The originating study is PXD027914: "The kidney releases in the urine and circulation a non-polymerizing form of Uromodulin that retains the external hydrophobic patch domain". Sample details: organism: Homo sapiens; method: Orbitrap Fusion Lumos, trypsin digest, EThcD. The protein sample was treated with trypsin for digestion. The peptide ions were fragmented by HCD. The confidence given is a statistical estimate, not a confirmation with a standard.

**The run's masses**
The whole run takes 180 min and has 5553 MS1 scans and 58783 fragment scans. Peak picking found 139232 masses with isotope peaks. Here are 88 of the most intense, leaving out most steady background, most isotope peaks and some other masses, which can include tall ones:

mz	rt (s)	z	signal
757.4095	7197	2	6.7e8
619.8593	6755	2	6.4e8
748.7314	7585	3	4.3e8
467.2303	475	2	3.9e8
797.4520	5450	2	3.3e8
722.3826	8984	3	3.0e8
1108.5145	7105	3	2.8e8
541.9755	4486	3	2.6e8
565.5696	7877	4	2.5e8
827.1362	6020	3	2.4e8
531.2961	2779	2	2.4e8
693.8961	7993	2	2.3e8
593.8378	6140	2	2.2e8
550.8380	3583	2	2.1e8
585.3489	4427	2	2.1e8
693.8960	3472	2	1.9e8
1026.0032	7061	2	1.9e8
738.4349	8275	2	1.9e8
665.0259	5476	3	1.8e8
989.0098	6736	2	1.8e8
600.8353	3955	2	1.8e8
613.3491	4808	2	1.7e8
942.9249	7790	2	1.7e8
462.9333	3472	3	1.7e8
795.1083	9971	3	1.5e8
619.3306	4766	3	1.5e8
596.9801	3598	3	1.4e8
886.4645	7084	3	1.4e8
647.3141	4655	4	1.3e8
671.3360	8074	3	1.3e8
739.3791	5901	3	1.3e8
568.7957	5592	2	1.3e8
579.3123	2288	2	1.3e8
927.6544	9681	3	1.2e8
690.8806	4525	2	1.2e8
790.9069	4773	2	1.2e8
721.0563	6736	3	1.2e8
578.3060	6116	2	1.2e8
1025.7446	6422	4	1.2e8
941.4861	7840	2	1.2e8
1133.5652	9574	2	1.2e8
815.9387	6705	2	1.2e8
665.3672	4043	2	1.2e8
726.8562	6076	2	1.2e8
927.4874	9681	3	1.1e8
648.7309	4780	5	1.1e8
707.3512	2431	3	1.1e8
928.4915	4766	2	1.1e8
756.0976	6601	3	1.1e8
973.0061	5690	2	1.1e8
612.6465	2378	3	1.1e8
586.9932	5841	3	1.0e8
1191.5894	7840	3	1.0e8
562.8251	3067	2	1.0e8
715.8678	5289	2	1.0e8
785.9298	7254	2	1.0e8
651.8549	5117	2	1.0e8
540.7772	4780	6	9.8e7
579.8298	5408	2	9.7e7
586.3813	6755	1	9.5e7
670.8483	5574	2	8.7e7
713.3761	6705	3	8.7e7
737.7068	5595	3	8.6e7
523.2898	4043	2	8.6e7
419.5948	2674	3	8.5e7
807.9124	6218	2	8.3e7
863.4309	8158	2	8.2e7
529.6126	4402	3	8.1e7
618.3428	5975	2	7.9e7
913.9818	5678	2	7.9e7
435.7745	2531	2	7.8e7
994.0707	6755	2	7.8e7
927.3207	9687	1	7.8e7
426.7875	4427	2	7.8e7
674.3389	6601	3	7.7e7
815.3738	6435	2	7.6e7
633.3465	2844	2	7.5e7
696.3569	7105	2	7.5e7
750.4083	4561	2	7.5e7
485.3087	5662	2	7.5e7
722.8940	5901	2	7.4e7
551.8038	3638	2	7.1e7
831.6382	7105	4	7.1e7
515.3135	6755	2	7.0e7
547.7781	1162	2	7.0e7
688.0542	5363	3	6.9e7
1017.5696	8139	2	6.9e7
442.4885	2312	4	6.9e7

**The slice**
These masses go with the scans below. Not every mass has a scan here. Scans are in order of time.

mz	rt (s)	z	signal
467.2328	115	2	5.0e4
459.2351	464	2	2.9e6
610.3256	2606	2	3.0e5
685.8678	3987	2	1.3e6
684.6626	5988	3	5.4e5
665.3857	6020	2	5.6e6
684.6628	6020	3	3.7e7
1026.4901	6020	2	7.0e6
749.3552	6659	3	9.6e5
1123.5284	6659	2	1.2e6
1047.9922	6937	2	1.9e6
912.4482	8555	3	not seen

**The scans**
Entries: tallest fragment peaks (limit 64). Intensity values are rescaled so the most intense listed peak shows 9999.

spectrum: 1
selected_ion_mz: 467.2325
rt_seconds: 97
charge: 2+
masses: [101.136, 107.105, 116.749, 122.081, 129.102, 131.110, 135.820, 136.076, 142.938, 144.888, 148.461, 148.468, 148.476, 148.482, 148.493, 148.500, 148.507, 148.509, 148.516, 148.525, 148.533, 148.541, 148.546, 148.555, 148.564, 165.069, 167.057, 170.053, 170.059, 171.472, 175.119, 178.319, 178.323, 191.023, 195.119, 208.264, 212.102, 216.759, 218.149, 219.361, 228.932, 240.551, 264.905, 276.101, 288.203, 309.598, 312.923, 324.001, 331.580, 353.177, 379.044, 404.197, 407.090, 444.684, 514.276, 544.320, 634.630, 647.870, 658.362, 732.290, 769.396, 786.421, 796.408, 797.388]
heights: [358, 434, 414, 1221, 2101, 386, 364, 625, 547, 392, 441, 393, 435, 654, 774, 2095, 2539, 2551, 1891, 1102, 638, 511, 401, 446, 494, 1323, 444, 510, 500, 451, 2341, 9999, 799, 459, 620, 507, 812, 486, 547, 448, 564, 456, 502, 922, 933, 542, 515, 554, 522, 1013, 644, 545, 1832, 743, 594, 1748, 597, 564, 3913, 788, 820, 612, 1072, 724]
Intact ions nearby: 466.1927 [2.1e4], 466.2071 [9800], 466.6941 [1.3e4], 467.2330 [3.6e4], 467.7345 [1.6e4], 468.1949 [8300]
Annotation: 175.12 is y1 +R, 288.20 is y2 +I, 544.32 is y4 +QQ, 658.36 is y5 +N, 786.42 is y6 +Q, 276.10 is b2 +M[Oxidation]Q, 769.40 is y6-NH3, 212.10 is b2-CH4SO
Suggested sequence: M[Oxidation]QNQQIR, 99%

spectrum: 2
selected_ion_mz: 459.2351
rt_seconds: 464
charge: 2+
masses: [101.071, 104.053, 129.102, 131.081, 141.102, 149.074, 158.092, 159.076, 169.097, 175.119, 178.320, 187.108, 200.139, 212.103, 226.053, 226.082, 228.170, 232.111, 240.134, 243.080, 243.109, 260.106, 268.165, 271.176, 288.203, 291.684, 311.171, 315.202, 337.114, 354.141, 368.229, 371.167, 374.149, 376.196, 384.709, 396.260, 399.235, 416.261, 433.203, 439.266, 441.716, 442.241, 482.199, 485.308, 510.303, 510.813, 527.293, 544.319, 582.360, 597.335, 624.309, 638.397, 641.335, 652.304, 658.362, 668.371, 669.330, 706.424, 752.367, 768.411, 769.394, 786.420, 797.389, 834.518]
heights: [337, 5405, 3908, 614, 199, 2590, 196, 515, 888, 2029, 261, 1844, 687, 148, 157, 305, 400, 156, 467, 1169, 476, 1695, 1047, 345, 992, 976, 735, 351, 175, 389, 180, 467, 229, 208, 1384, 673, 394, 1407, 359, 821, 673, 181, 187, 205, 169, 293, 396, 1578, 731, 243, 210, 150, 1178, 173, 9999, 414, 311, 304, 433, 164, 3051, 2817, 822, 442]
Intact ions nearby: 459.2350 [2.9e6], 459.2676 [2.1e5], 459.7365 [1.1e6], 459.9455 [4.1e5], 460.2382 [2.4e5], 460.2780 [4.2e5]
Compared with scan 1, this peptide measures about 15.99 Da lighter. Recurring here: scan 1's y1, y2, y4, y5 and y6. Shifted by that mass: scan 1's b2 to 260.11.
Annotation: 175.12 is y1 +R, 288.20 is y2 +I, 416.26 is y3 +Q, 544.32 is y4 +Q, 658.36 is y5 +N, 786.42 is y6 +Q, 260.11 is b2 +MQ, 374.15 is b3 +N, 158.09 is y1-NH3, 271.18 is y2-NH3, 399.24 is y3-NH3, 527.29 is y4-NH3, 641.34 is y5-NH3, 769.39 is y6-NH3, 243.08 is b2-NH3, 232.11 is a2, 243.11 is int. QN, 371.17 is int. QNQ, 101.07 is immonium Q, 104.05 is immonium M
Suggested sequence: MQNQQIR, 99%

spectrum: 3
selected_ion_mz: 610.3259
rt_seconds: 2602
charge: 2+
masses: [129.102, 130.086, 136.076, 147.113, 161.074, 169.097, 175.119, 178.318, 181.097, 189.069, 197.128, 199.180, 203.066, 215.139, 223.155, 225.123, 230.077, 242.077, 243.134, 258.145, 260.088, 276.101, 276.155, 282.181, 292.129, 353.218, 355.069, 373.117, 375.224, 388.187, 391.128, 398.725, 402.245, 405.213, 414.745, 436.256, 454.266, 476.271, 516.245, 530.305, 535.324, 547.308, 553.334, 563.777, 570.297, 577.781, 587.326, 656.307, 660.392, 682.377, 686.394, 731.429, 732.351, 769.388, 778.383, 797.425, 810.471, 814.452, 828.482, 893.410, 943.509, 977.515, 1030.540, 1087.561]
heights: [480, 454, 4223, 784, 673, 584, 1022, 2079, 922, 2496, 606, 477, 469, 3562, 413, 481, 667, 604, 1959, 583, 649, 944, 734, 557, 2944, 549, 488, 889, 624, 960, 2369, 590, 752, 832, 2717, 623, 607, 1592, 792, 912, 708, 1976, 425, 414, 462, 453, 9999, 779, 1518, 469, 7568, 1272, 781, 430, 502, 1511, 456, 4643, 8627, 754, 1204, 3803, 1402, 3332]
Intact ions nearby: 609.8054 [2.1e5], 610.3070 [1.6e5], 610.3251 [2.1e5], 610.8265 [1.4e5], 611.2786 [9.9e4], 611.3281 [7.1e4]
Annotation: 175.12 is y1 +R, 402.25 is y3 +QV, 530.31 is y4 +Q, 587.33 is y5 +G, 686.39 is y6 +V, 814.45 is y7 +Q, 977.52 is y8 +Y, 243.13 is b2 +EL, 570.30 is y5-NH3, 797.43 is y7-NH3, 225.12 is b2-H2O, 388.19 is b3-H2O, 516.25 is b4-H2O, 215.14 is a2, 292.13 is int. YQ, 405.21 is int. LYQ, 136.08 is immonium Y
Suggested sequence: ELYQVGQQVR, 99%
Looks chimeric with: MGSDPALATVEK/2 at m/z 609.81, with 147.11 is y1, 189.07 is b2, 276.10 is b3, 276.16 is y2, 375.22 is y3, 391.13 is b4, 476.27 is y4, 547.31 is y5, 660.39 is y6, 731.43 is y7, 828.48 is y8, 943.51 is y9, 1030.54 is y10, 1087.56 is y11

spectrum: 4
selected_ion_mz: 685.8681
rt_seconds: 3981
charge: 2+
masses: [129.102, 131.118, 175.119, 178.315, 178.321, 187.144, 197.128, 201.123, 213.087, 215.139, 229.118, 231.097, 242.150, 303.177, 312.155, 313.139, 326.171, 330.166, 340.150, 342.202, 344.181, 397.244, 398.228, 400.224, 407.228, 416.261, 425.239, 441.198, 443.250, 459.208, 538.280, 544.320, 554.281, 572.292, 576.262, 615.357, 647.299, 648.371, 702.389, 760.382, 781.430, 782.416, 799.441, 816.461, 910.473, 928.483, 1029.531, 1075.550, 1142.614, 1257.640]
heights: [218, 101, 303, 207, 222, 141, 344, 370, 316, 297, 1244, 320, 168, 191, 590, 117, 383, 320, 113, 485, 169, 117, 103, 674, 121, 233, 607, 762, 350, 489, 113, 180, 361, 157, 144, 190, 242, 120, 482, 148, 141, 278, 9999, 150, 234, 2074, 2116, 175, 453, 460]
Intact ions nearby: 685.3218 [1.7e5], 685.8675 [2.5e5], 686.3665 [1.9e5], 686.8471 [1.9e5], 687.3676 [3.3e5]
Annotation: 175.12 is y1 +R, 303.18 is y2 +Q, 416.26 is y3 +L, 544.32 is y4 +Q, 615.36 is y5 +A, 702.39 is y6 +S, 799.44 is y7 +P, 400.22 is y7²⁺, 928.48 is y8 +E, 1029.53 is y9 +T, 1142.61 is y10 +L, 1257.64 is y11 +D, 229.12 is b2 +ID, 342.20 is b3 +L, 443.25 is b4 +T, 572.29 is b5 +E, 781.43 is y7-H2O, 782.42 is y7-NH3, 910.47 is y8-H2O, 425.24 is b4-H2O, 554.28 is b5-H2O, 201.12 is a2, 187.14 is int. LT-CO, 197.13 is int. LT-H2O, 213.09 is int. TE-H2O, 215.14 is int. LT, 231.10 is int. TE, 242.15 is int. QL, 312.16 is int. DLT-H2O, 326.17 is int. LTE-H2O, 330.17 is int. DLT, 344.18 is int. LTE, 459.21 is int. DLTE
Suggested sequence: IDLTEPSAQLQR, 99%

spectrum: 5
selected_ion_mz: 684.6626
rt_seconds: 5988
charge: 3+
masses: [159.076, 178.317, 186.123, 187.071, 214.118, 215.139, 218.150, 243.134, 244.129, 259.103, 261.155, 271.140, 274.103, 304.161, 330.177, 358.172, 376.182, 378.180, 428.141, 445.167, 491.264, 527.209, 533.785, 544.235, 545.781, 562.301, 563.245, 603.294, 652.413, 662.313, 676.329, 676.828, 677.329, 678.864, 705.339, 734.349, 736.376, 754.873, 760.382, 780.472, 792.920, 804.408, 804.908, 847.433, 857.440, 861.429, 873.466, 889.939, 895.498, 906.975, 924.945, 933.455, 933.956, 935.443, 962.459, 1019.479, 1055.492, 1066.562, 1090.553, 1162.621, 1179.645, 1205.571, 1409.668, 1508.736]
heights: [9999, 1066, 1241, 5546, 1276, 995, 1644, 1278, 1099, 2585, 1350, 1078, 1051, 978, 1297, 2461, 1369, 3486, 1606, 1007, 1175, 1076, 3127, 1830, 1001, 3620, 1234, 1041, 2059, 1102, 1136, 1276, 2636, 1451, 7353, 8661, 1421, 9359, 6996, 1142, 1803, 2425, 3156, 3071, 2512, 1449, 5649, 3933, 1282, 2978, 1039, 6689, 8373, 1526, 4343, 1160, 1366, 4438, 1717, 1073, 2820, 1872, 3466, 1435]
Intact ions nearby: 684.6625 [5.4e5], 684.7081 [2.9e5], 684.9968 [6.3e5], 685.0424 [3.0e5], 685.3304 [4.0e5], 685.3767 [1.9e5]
Annotation: 218.15 is y2 +AK, 378.18 is y3 +C[Carbamidomethyl], 491.26 is y4 +L, 562.30 is y5 +A, 677.33 is y6 +D, 734.35 is y7 +G, 847.43 is y8 +I, 962.46 is y9 +D, 1090.55 is y10 +K, 545.78 is y10²⁺, 1205.57 is y11 +D, 603.29 is y11²⁺, 676.83 is y12²⁺ +F, 1409.67 is y13 +G, 705.34 is y13²⁺, 1508.74 is y14 +V, 754.87 is y14²⁺, 804.41 is y15²⁺ +V, 861.43 is y16²⁺ +N, 889.94 is y17²⁺ +G, 933.46 is y18²⁺ +S, 187.07 is b2 +DA, 274.10 is b3 +S, 445.17 is b5 +GN, 544.24 is b6 +V, 924.95 is y18-NH3²⁺, 428.14 is b5-NH3, 527.21 is b6-NH3, 159.08 is a2, 186.12 is int. NV-CO, 214.12 is int. NV, 244.13 is int. DK, 259.10 is int. SGN, 271.14 is int. GNV, 358.17 is int. SGNV, 804.91 is y15²⁺+i, 933.96 is y18²⁺+i
Suggested sequence: DASGNVVGFDKDIGDALC[Carbamidomethyl]AK, 99%
Looks chimeric with: TIRPAIQDNGLIGDLVDNK/3 at m/z 684.71, with 215.14 is b2, 261.16 is y2, 376.18 is y3, 652.41 is b6, 760.38 is y7, 780.47 is b7, 873.47 is y8, 895.50 is b8, 1066.56 is b10, 1179.65 is b11

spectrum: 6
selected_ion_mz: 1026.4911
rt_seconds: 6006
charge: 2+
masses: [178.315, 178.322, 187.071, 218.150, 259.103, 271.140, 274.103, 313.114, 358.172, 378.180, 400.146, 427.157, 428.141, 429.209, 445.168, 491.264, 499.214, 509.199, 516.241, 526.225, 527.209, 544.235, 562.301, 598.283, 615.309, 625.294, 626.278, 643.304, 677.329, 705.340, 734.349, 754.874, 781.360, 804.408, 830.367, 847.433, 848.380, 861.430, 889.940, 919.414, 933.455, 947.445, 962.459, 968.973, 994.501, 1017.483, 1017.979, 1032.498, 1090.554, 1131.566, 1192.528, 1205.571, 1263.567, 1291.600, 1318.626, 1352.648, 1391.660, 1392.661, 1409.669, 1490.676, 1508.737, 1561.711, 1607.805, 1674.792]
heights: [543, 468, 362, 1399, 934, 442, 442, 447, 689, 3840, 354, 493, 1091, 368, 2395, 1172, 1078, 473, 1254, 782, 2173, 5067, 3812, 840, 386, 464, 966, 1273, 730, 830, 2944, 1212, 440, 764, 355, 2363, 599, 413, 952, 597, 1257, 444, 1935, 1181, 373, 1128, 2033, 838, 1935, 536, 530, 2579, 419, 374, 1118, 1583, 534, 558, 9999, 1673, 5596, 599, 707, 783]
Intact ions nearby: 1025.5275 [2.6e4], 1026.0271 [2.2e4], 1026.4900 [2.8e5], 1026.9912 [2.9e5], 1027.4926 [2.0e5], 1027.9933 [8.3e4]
Same neutral mass as scan 5, at another charge and at about the same time. The peaks in common include that scan's y13, y13²⁺, y14, y14²⁺, y15²⁺, y16²⁺, y17²⁺ and y18²⁺.
Annotation: 218.15 is y2 +AK, 378.18 is y3 +C[Carbamidomethyl], 491.26 is y4 +L, 562.30 is y5 +A, 677.33 is y6 +D, 734.35 is y7 +G, 847.43 is y8 +I, 962.46 is y9 +D, 1090.55 is y10 +K, 1205.57 is y11 +D, 1352.65 is y12 +F, 1409.67 is y13 +G, 705.34 is y13²⁺, 1508.74 is y14 +V, 754.87 is y14²⁺, 1607.81 is y15 +V, 804.41 is y15²⁺, 861.43 is y16²⁺ +N, 889.94 is y17²⁺ +G, 933.46 is y18²⁺ +S, 968.97 is y19²⁺ +A, 187.07 is b2 +DA, 274.10 is b3 +S, 445.17 is b5 +GN, 544.24 is b6 +V, 643.30 is b7 +V, 1318.63 is b13, 1490.68 is b15 +GD, 1561.71 is b16 +A, 781.36 is b16²⁺, 1674.79 is b17 +L, 1391.66 is y13-H2O, 313.11 is b4-H2O, 427.16 is b5-H2O, 428.14 is b5-NH3, 526.23 is b6-H2O, 527.21 is b6-NH3, 625.29 is b7-H2O, 626.28 is b7-NH3, 830.37 is b9-NH3, 516.24 is a6, 615.31 is a7, 1017.48 is p-H2O²⁺, 1017.98 is p-NH3²⁺, 259.10 is int. SGN, 271.14 is int. GNV, 358.17 is int. SGNV, 1392.66 is y13-H2O+i
Suggested sequence: DASGNVVGFDKDIGDALC[Carbamidomethyl]AK, 99%

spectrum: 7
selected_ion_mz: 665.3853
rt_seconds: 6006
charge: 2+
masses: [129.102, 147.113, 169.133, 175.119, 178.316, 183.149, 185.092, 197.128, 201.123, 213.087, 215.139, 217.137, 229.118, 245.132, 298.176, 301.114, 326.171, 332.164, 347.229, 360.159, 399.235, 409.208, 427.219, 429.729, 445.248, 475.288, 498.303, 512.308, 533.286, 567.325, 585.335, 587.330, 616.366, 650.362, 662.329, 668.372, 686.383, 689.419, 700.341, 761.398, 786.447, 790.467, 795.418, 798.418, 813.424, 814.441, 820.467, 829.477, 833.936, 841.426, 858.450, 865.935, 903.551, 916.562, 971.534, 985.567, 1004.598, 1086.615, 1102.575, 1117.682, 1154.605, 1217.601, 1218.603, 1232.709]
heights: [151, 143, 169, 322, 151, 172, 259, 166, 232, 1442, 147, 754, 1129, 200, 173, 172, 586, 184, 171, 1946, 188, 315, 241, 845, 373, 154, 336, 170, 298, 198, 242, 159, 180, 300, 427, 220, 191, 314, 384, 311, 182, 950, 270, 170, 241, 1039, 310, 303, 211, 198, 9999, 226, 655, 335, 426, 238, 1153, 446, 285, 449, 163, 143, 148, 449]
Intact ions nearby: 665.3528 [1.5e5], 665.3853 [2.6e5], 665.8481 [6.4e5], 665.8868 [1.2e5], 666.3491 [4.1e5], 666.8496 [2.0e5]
Annotation: 147.11 is y1 +K, 347.23 is y3 +SL, 475.29 is y4 +Q, 689.42 is y6 +TL, 790.47 is y7 +T, 903.55 is y8 +L, 1004.60 is y9 +T, 1117.68 is y10 +I, 1232.71 is y11 +D, 213.09 is b2 +PD, 326.17 is b3 +I, 427.22 is b4 +T, 129.10 is y1-H2O, 409.21 is b4-H2O, 185.09 is a2, 298.18 is a3
Suggested sequence: PDITLTTLQSLK, 99%
Looks chimeric with: LDMIPVEC[Carbamidomethyl]VVR/2 at m/z 665.85, with 175.12 is y1, 229.12 is b2, 360.16 is b3, 533.29 is y4, 662.33 is y5, 761.40 is y6, 858.45 is y7, 971.53 is y8, 1102.58 is y9, 1217.60 is y10

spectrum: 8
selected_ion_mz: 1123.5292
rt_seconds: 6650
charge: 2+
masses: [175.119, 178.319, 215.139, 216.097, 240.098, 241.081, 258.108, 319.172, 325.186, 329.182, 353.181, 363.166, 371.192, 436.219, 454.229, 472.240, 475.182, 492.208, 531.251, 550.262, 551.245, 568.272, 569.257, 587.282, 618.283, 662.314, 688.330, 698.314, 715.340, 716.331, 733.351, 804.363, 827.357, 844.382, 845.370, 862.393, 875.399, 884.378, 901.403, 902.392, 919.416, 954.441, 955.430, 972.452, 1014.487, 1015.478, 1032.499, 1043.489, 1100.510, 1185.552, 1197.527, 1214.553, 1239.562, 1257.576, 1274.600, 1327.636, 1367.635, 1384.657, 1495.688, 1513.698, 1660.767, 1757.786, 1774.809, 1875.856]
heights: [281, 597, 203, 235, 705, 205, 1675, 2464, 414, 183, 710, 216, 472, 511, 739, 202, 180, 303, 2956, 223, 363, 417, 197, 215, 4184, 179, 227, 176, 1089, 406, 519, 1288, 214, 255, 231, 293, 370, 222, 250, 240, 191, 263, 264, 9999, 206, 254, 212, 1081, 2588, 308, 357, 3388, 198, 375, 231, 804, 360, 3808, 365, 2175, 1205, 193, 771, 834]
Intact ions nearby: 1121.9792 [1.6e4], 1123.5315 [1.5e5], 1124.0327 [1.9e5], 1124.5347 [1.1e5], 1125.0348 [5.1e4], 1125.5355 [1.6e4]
Annotation: 175.12 is y1 +R, 319.17 is y3 +GS, 531.25 is y5 +PD, 618.28 is y6 +S, 804.36 is y7 +W, 875.40 is y8 +A, 972.45 is y9 +P, 1043.49 is y10 +A, 1100.51 is y11 +G, 1214.55 is y12 +N, 1327.64 is y13 +L, 1384.66 is y14 +G, 1513.70 is y15 +E, 1660.77 is y16 +F, 1774.81 is y17 +N, 1875.86 is y18 +T, 258.11 is b2 +EQ, 371.19 is b3 +I, 472.24 is b4 +T, 733.35 is b6 +NF, 862.39 is b7 +E, 919.42 is b8 +G, 1032.50 is b9 +L, 1274.60 is b12 +NGA, 954.44 is y9-H2O, 955.43 is y9-NH3, 1197.53 is y12-NH3, 1367.64 is y14-NH3, 1495.69 is y15-H2O, 1757.79 is y17-NH3, 240.10 is b2-H2O, 241.08 is b2-NH3, 353.18 is b3-H2O, 454.23 is b4-H2O, 568.27 is b5-H2O, 569.26 is b5-NH3, 715.34 is b6-H2O, 844.38 is b7-H2O, 845.37 is b7-NH3, 901.40 is b8-H2O, 902.39 is b8-NH3, 1014.49 is b9-H2O, 1015.48 is b9-NH3, 1185.55 is b11-H2O, 1257.58 is b12-NH3, 215.14 is int. IT, 216.10 is int. TN, 329.18 is int. ITN, 363.17 is int. TNF, 492.21 is int. TNFE
Suggested sequence: EQITNFEGLNGAPAWSPDGSR, 99%

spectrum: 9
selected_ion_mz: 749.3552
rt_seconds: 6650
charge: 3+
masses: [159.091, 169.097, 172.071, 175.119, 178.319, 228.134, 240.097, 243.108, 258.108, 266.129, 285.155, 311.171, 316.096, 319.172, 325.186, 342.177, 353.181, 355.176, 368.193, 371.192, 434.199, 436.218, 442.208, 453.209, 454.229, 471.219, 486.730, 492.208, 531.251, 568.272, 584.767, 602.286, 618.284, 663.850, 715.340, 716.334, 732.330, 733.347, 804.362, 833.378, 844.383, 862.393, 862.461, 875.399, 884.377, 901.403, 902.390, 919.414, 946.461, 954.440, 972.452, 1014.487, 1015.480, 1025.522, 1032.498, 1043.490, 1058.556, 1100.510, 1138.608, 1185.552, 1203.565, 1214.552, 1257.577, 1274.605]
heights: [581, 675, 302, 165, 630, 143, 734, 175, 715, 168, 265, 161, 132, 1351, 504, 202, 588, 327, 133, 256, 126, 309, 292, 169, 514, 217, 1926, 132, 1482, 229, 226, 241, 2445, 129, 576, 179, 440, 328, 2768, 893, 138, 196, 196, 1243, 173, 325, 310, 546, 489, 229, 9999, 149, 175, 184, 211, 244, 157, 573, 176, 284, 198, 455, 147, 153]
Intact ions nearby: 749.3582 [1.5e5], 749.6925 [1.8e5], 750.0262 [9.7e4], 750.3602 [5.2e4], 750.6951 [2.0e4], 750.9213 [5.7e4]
Same neutral mass as scan 8, at another charge and at about the same time. Shared peaks include that scan's y5, y6, y7, y8, y9, y10, y11 and y12.
Annotation: 175.12 is y1 +R, 319.17 is y3 +GS, 434.20 is y4 +D, 531.25 is y5 +P, 266.13 is y5²⁺, 618.28 is y6 +S, 804.36 is y7 +W, 875.40 is y8 +A, 972.45 is y9 +P, 486.73 is y9²⁺, 1043.49 is y10 +A, 1100.51 is y11 +G, 1214.55 is y12 +N, 258.11 is b2 +EQ, 371.19 is b3 +I, 733.35 is b6 +TNF, 862.39 is b7 +E, 919.41 is b8 +G, 1032.50 is b9 +L, 1203.57 is b11 +NG, 1274.61 is b12 +A, 954.44 is y9-H2O, 240.10 is b2-H2O, 353.18 is b3-H2O, 454.23 is b4-H2O, 568.27 is b5-H2O, 715.34 is b6-H2O, 844.38 is b7-H2O, 901.40 is b8-H2O, 902.39 is b8-NH3, 1014.49 is b9-H2O, 1015.48 is b9-NH3, 1185.55 is b11-H2O, 1257.58 is b12-NH3, 169.10 is int. AP, 172.07 is int. NG, 228.13 is int. LN, 243.11 is int. NGA, 285.16 is int. GLN, 342.18 is int. GLNG, 355.18 is int. PAW, 442.21 is int. PAWS, 492.21 is int. TNFE, 159.09 is immonium W
Suggested sequence: EQITNFEGLNGAPAWSPDGSR, 99%

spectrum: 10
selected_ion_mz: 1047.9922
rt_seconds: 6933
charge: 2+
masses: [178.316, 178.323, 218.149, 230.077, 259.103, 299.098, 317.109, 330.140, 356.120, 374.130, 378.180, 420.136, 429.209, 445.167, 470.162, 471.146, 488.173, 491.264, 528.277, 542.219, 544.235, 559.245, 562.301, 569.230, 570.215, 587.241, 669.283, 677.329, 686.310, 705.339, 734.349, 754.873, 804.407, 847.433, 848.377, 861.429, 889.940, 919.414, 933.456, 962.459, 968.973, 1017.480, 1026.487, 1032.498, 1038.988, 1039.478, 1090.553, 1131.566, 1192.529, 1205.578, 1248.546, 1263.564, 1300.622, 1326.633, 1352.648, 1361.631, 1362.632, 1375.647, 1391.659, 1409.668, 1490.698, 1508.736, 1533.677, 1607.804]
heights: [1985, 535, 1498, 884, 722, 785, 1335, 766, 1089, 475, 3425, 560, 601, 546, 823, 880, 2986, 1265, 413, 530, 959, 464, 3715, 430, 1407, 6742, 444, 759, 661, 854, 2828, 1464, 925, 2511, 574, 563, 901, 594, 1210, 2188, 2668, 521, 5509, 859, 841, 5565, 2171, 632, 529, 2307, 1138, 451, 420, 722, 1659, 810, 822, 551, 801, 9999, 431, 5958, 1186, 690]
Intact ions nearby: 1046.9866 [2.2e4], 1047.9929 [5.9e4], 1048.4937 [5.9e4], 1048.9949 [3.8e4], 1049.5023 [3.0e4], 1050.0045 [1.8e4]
Annotation: 218.15 is y2 +AK, 378.18 is y3 +C[Carbamidomethyl], 491.26 is y4 +L, 562.30 is y5 +A, 677.33 is y6 +D, 734.35 is y7 +G, 847.43 is y8 +I, 962.46 is y9 +D, 1090.55 is y10 +K, 1205.58 is y11 +D, 1352.65 is y12 +F, 1409.67 is y13 +G, 705.34 is y13²⁺, 1508.74 is y14 +V, 754.87 is y14²⁺, 1607.80 is y15 +V, 804.41 is y15²⁺, 861.43 is y16²⁺ +N, 889.94 is y17²⁺ +G, 933.46 is y18²⁺ +S, 968.97 is y19²⁺ +A, 230.08 is b2 +[Carbamyl]-DA, 317.11 is b3 +S, 374.13 is b4 +G, 488.17 is b5 +N, 587.24 is b6 +V, 686.31 is b7 +V, 1248.55 is b12, 1361.63 is b13 +I, 1533.68 is b15 +GD, 1391.66 is y13-H2O, 299.10 is b3-H2O, 356.12 is b4-H2O, 470.16 is b5-H2O, 471.15 is b5-NH3, 569.23 is b6-H2O, 570.22 is b6-NH3, 669.28 is b7-NH3, 559.25 is a6, 1038.99 is p-H2O²⁺, 1039.48 is p-NH3²⁺, 259.10 is int. SGN, 330.14 is int. ASGN, 1362.63 is b13+i
Suggested sequence: [Carbamyl]-DASGNVVGFDKDIGDALC[Carbamidomethyl]AK, 30%; else anything else, 70%

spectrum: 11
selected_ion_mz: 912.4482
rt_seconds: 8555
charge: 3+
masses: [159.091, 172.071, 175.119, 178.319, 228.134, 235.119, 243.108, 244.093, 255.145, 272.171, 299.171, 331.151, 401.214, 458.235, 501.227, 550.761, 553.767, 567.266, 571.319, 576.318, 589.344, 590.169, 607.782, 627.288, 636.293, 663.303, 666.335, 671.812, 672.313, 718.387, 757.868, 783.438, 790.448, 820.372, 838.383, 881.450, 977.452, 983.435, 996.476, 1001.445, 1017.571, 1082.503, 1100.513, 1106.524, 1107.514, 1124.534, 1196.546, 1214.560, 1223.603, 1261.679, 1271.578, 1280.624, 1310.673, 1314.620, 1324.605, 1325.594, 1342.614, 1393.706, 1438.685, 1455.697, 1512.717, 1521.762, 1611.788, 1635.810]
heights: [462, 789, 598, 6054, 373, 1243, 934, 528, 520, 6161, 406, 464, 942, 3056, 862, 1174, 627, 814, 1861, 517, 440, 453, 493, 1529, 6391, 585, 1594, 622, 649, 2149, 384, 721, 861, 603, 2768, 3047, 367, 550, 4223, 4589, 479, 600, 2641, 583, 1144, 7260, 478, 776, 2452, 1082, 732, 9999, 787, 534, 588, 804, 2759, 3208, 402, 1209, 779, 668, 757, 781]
Annotation: 175.12 is y1 +R, 272.17 is y2 +P, 401.21 is y3 +E, 458.24 is y4 +G, 571.32 is y5 +L, 718.39 is y6 +F, 881.45 is y7 +Y, 996.48 is y8 +D, 1124.53 is y9 +Q, 1223.60 is y10 +V, 1280.62 is y11 +G, 1393.71 is y12 +L, 1521.76 is y14 +GA, 1635.81 is y15 +N, 235.12 is b2 +HP, 567.27 is b5 +NFA, 666.34 is b6 +V, 838.38 is b8 +GD, 1001.45 is b9 +Y, 501.23 is b9²⁺, 1100.51 is b10 +V, 550.76 is b10²⁺, 1214.56 is b11 +N, 607.78 is b11²⁺, 1271.58 is b12 +G, 636.29 is b12²⁺, 1342.61 is b13 +A, 671.81 is b13²⁺, 1455.70 is b14 +L, 1512.72 is b15 +G, 1611.79 is b16 +V, 255.15 is y2-NH3, 1106.52 is y9-H2O, 1107.51 is y9-NH3, 553.77 is y9-H2O²⁺, 331.15 is b3-H2O, 820.37 is b8-H2O, 983.44 is b9-H2O, 1082.50 is b10-H2O, 1196.55 is b11-H2O, 627.29 is b12-H2O²⁺, 1324.61 is b13-H2O, 1325.59 is b13-NH3, 663.30 is b13-NH3²⁺, 1438.69 is b14-NH3, 1314.62 is a13, 172.07 is int. NG, 228.13 is int. VQ, 243.11 is int. NGA, 244.09 is int. QD, 299.17 is int. GALG, 672.31 is b13²⁺+i
Suggested sequence: HPNFAVGDYVNGALGVQDYFLGEPR, 99%
Looks chimeric with: APSVFPLAPC[Carbamidomethyl]C[Carbamidomethyl]GDTPSSTVTLGC[Carbamidomethyl]LVK/3 at m/z 912.12, with 576.32 is y5, 783.44 is b8, 790.45 is y7, 1261.68 is y12

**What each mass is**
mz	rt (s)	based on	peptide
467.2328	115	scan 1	M[Oxidation]QNQQIR
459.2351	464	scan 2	MQNQQIR
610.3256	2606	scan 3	ELYQVGQQVR
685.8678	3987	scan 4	IDLTEPSAQLQR
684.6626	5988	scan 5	DASGNVVGFDKDIGDALC[Carbamidomethyl]AK
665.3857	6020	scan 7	PDITLTTLQSLK
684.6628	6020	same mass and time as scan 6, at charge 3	DASGNVVGFDKDIGDALC[Carbamidomethyl]AK
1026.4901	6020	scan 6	DASGNVVGFDKDIGDALC[Carbamidomethyl]AK
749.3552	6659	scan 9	EQITNFEGLNGAPAWSPDGSR
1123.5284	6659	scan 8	EQITNFEGLNGAPAWSPDGSR
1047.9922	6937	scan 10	[Carbamyl]-DASGNVVGFDKDIGDALC[Carbamidomethyl]AK (only a guess)
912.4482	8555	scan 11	HPNFAVGDYVNGALGVQDYFLGEPR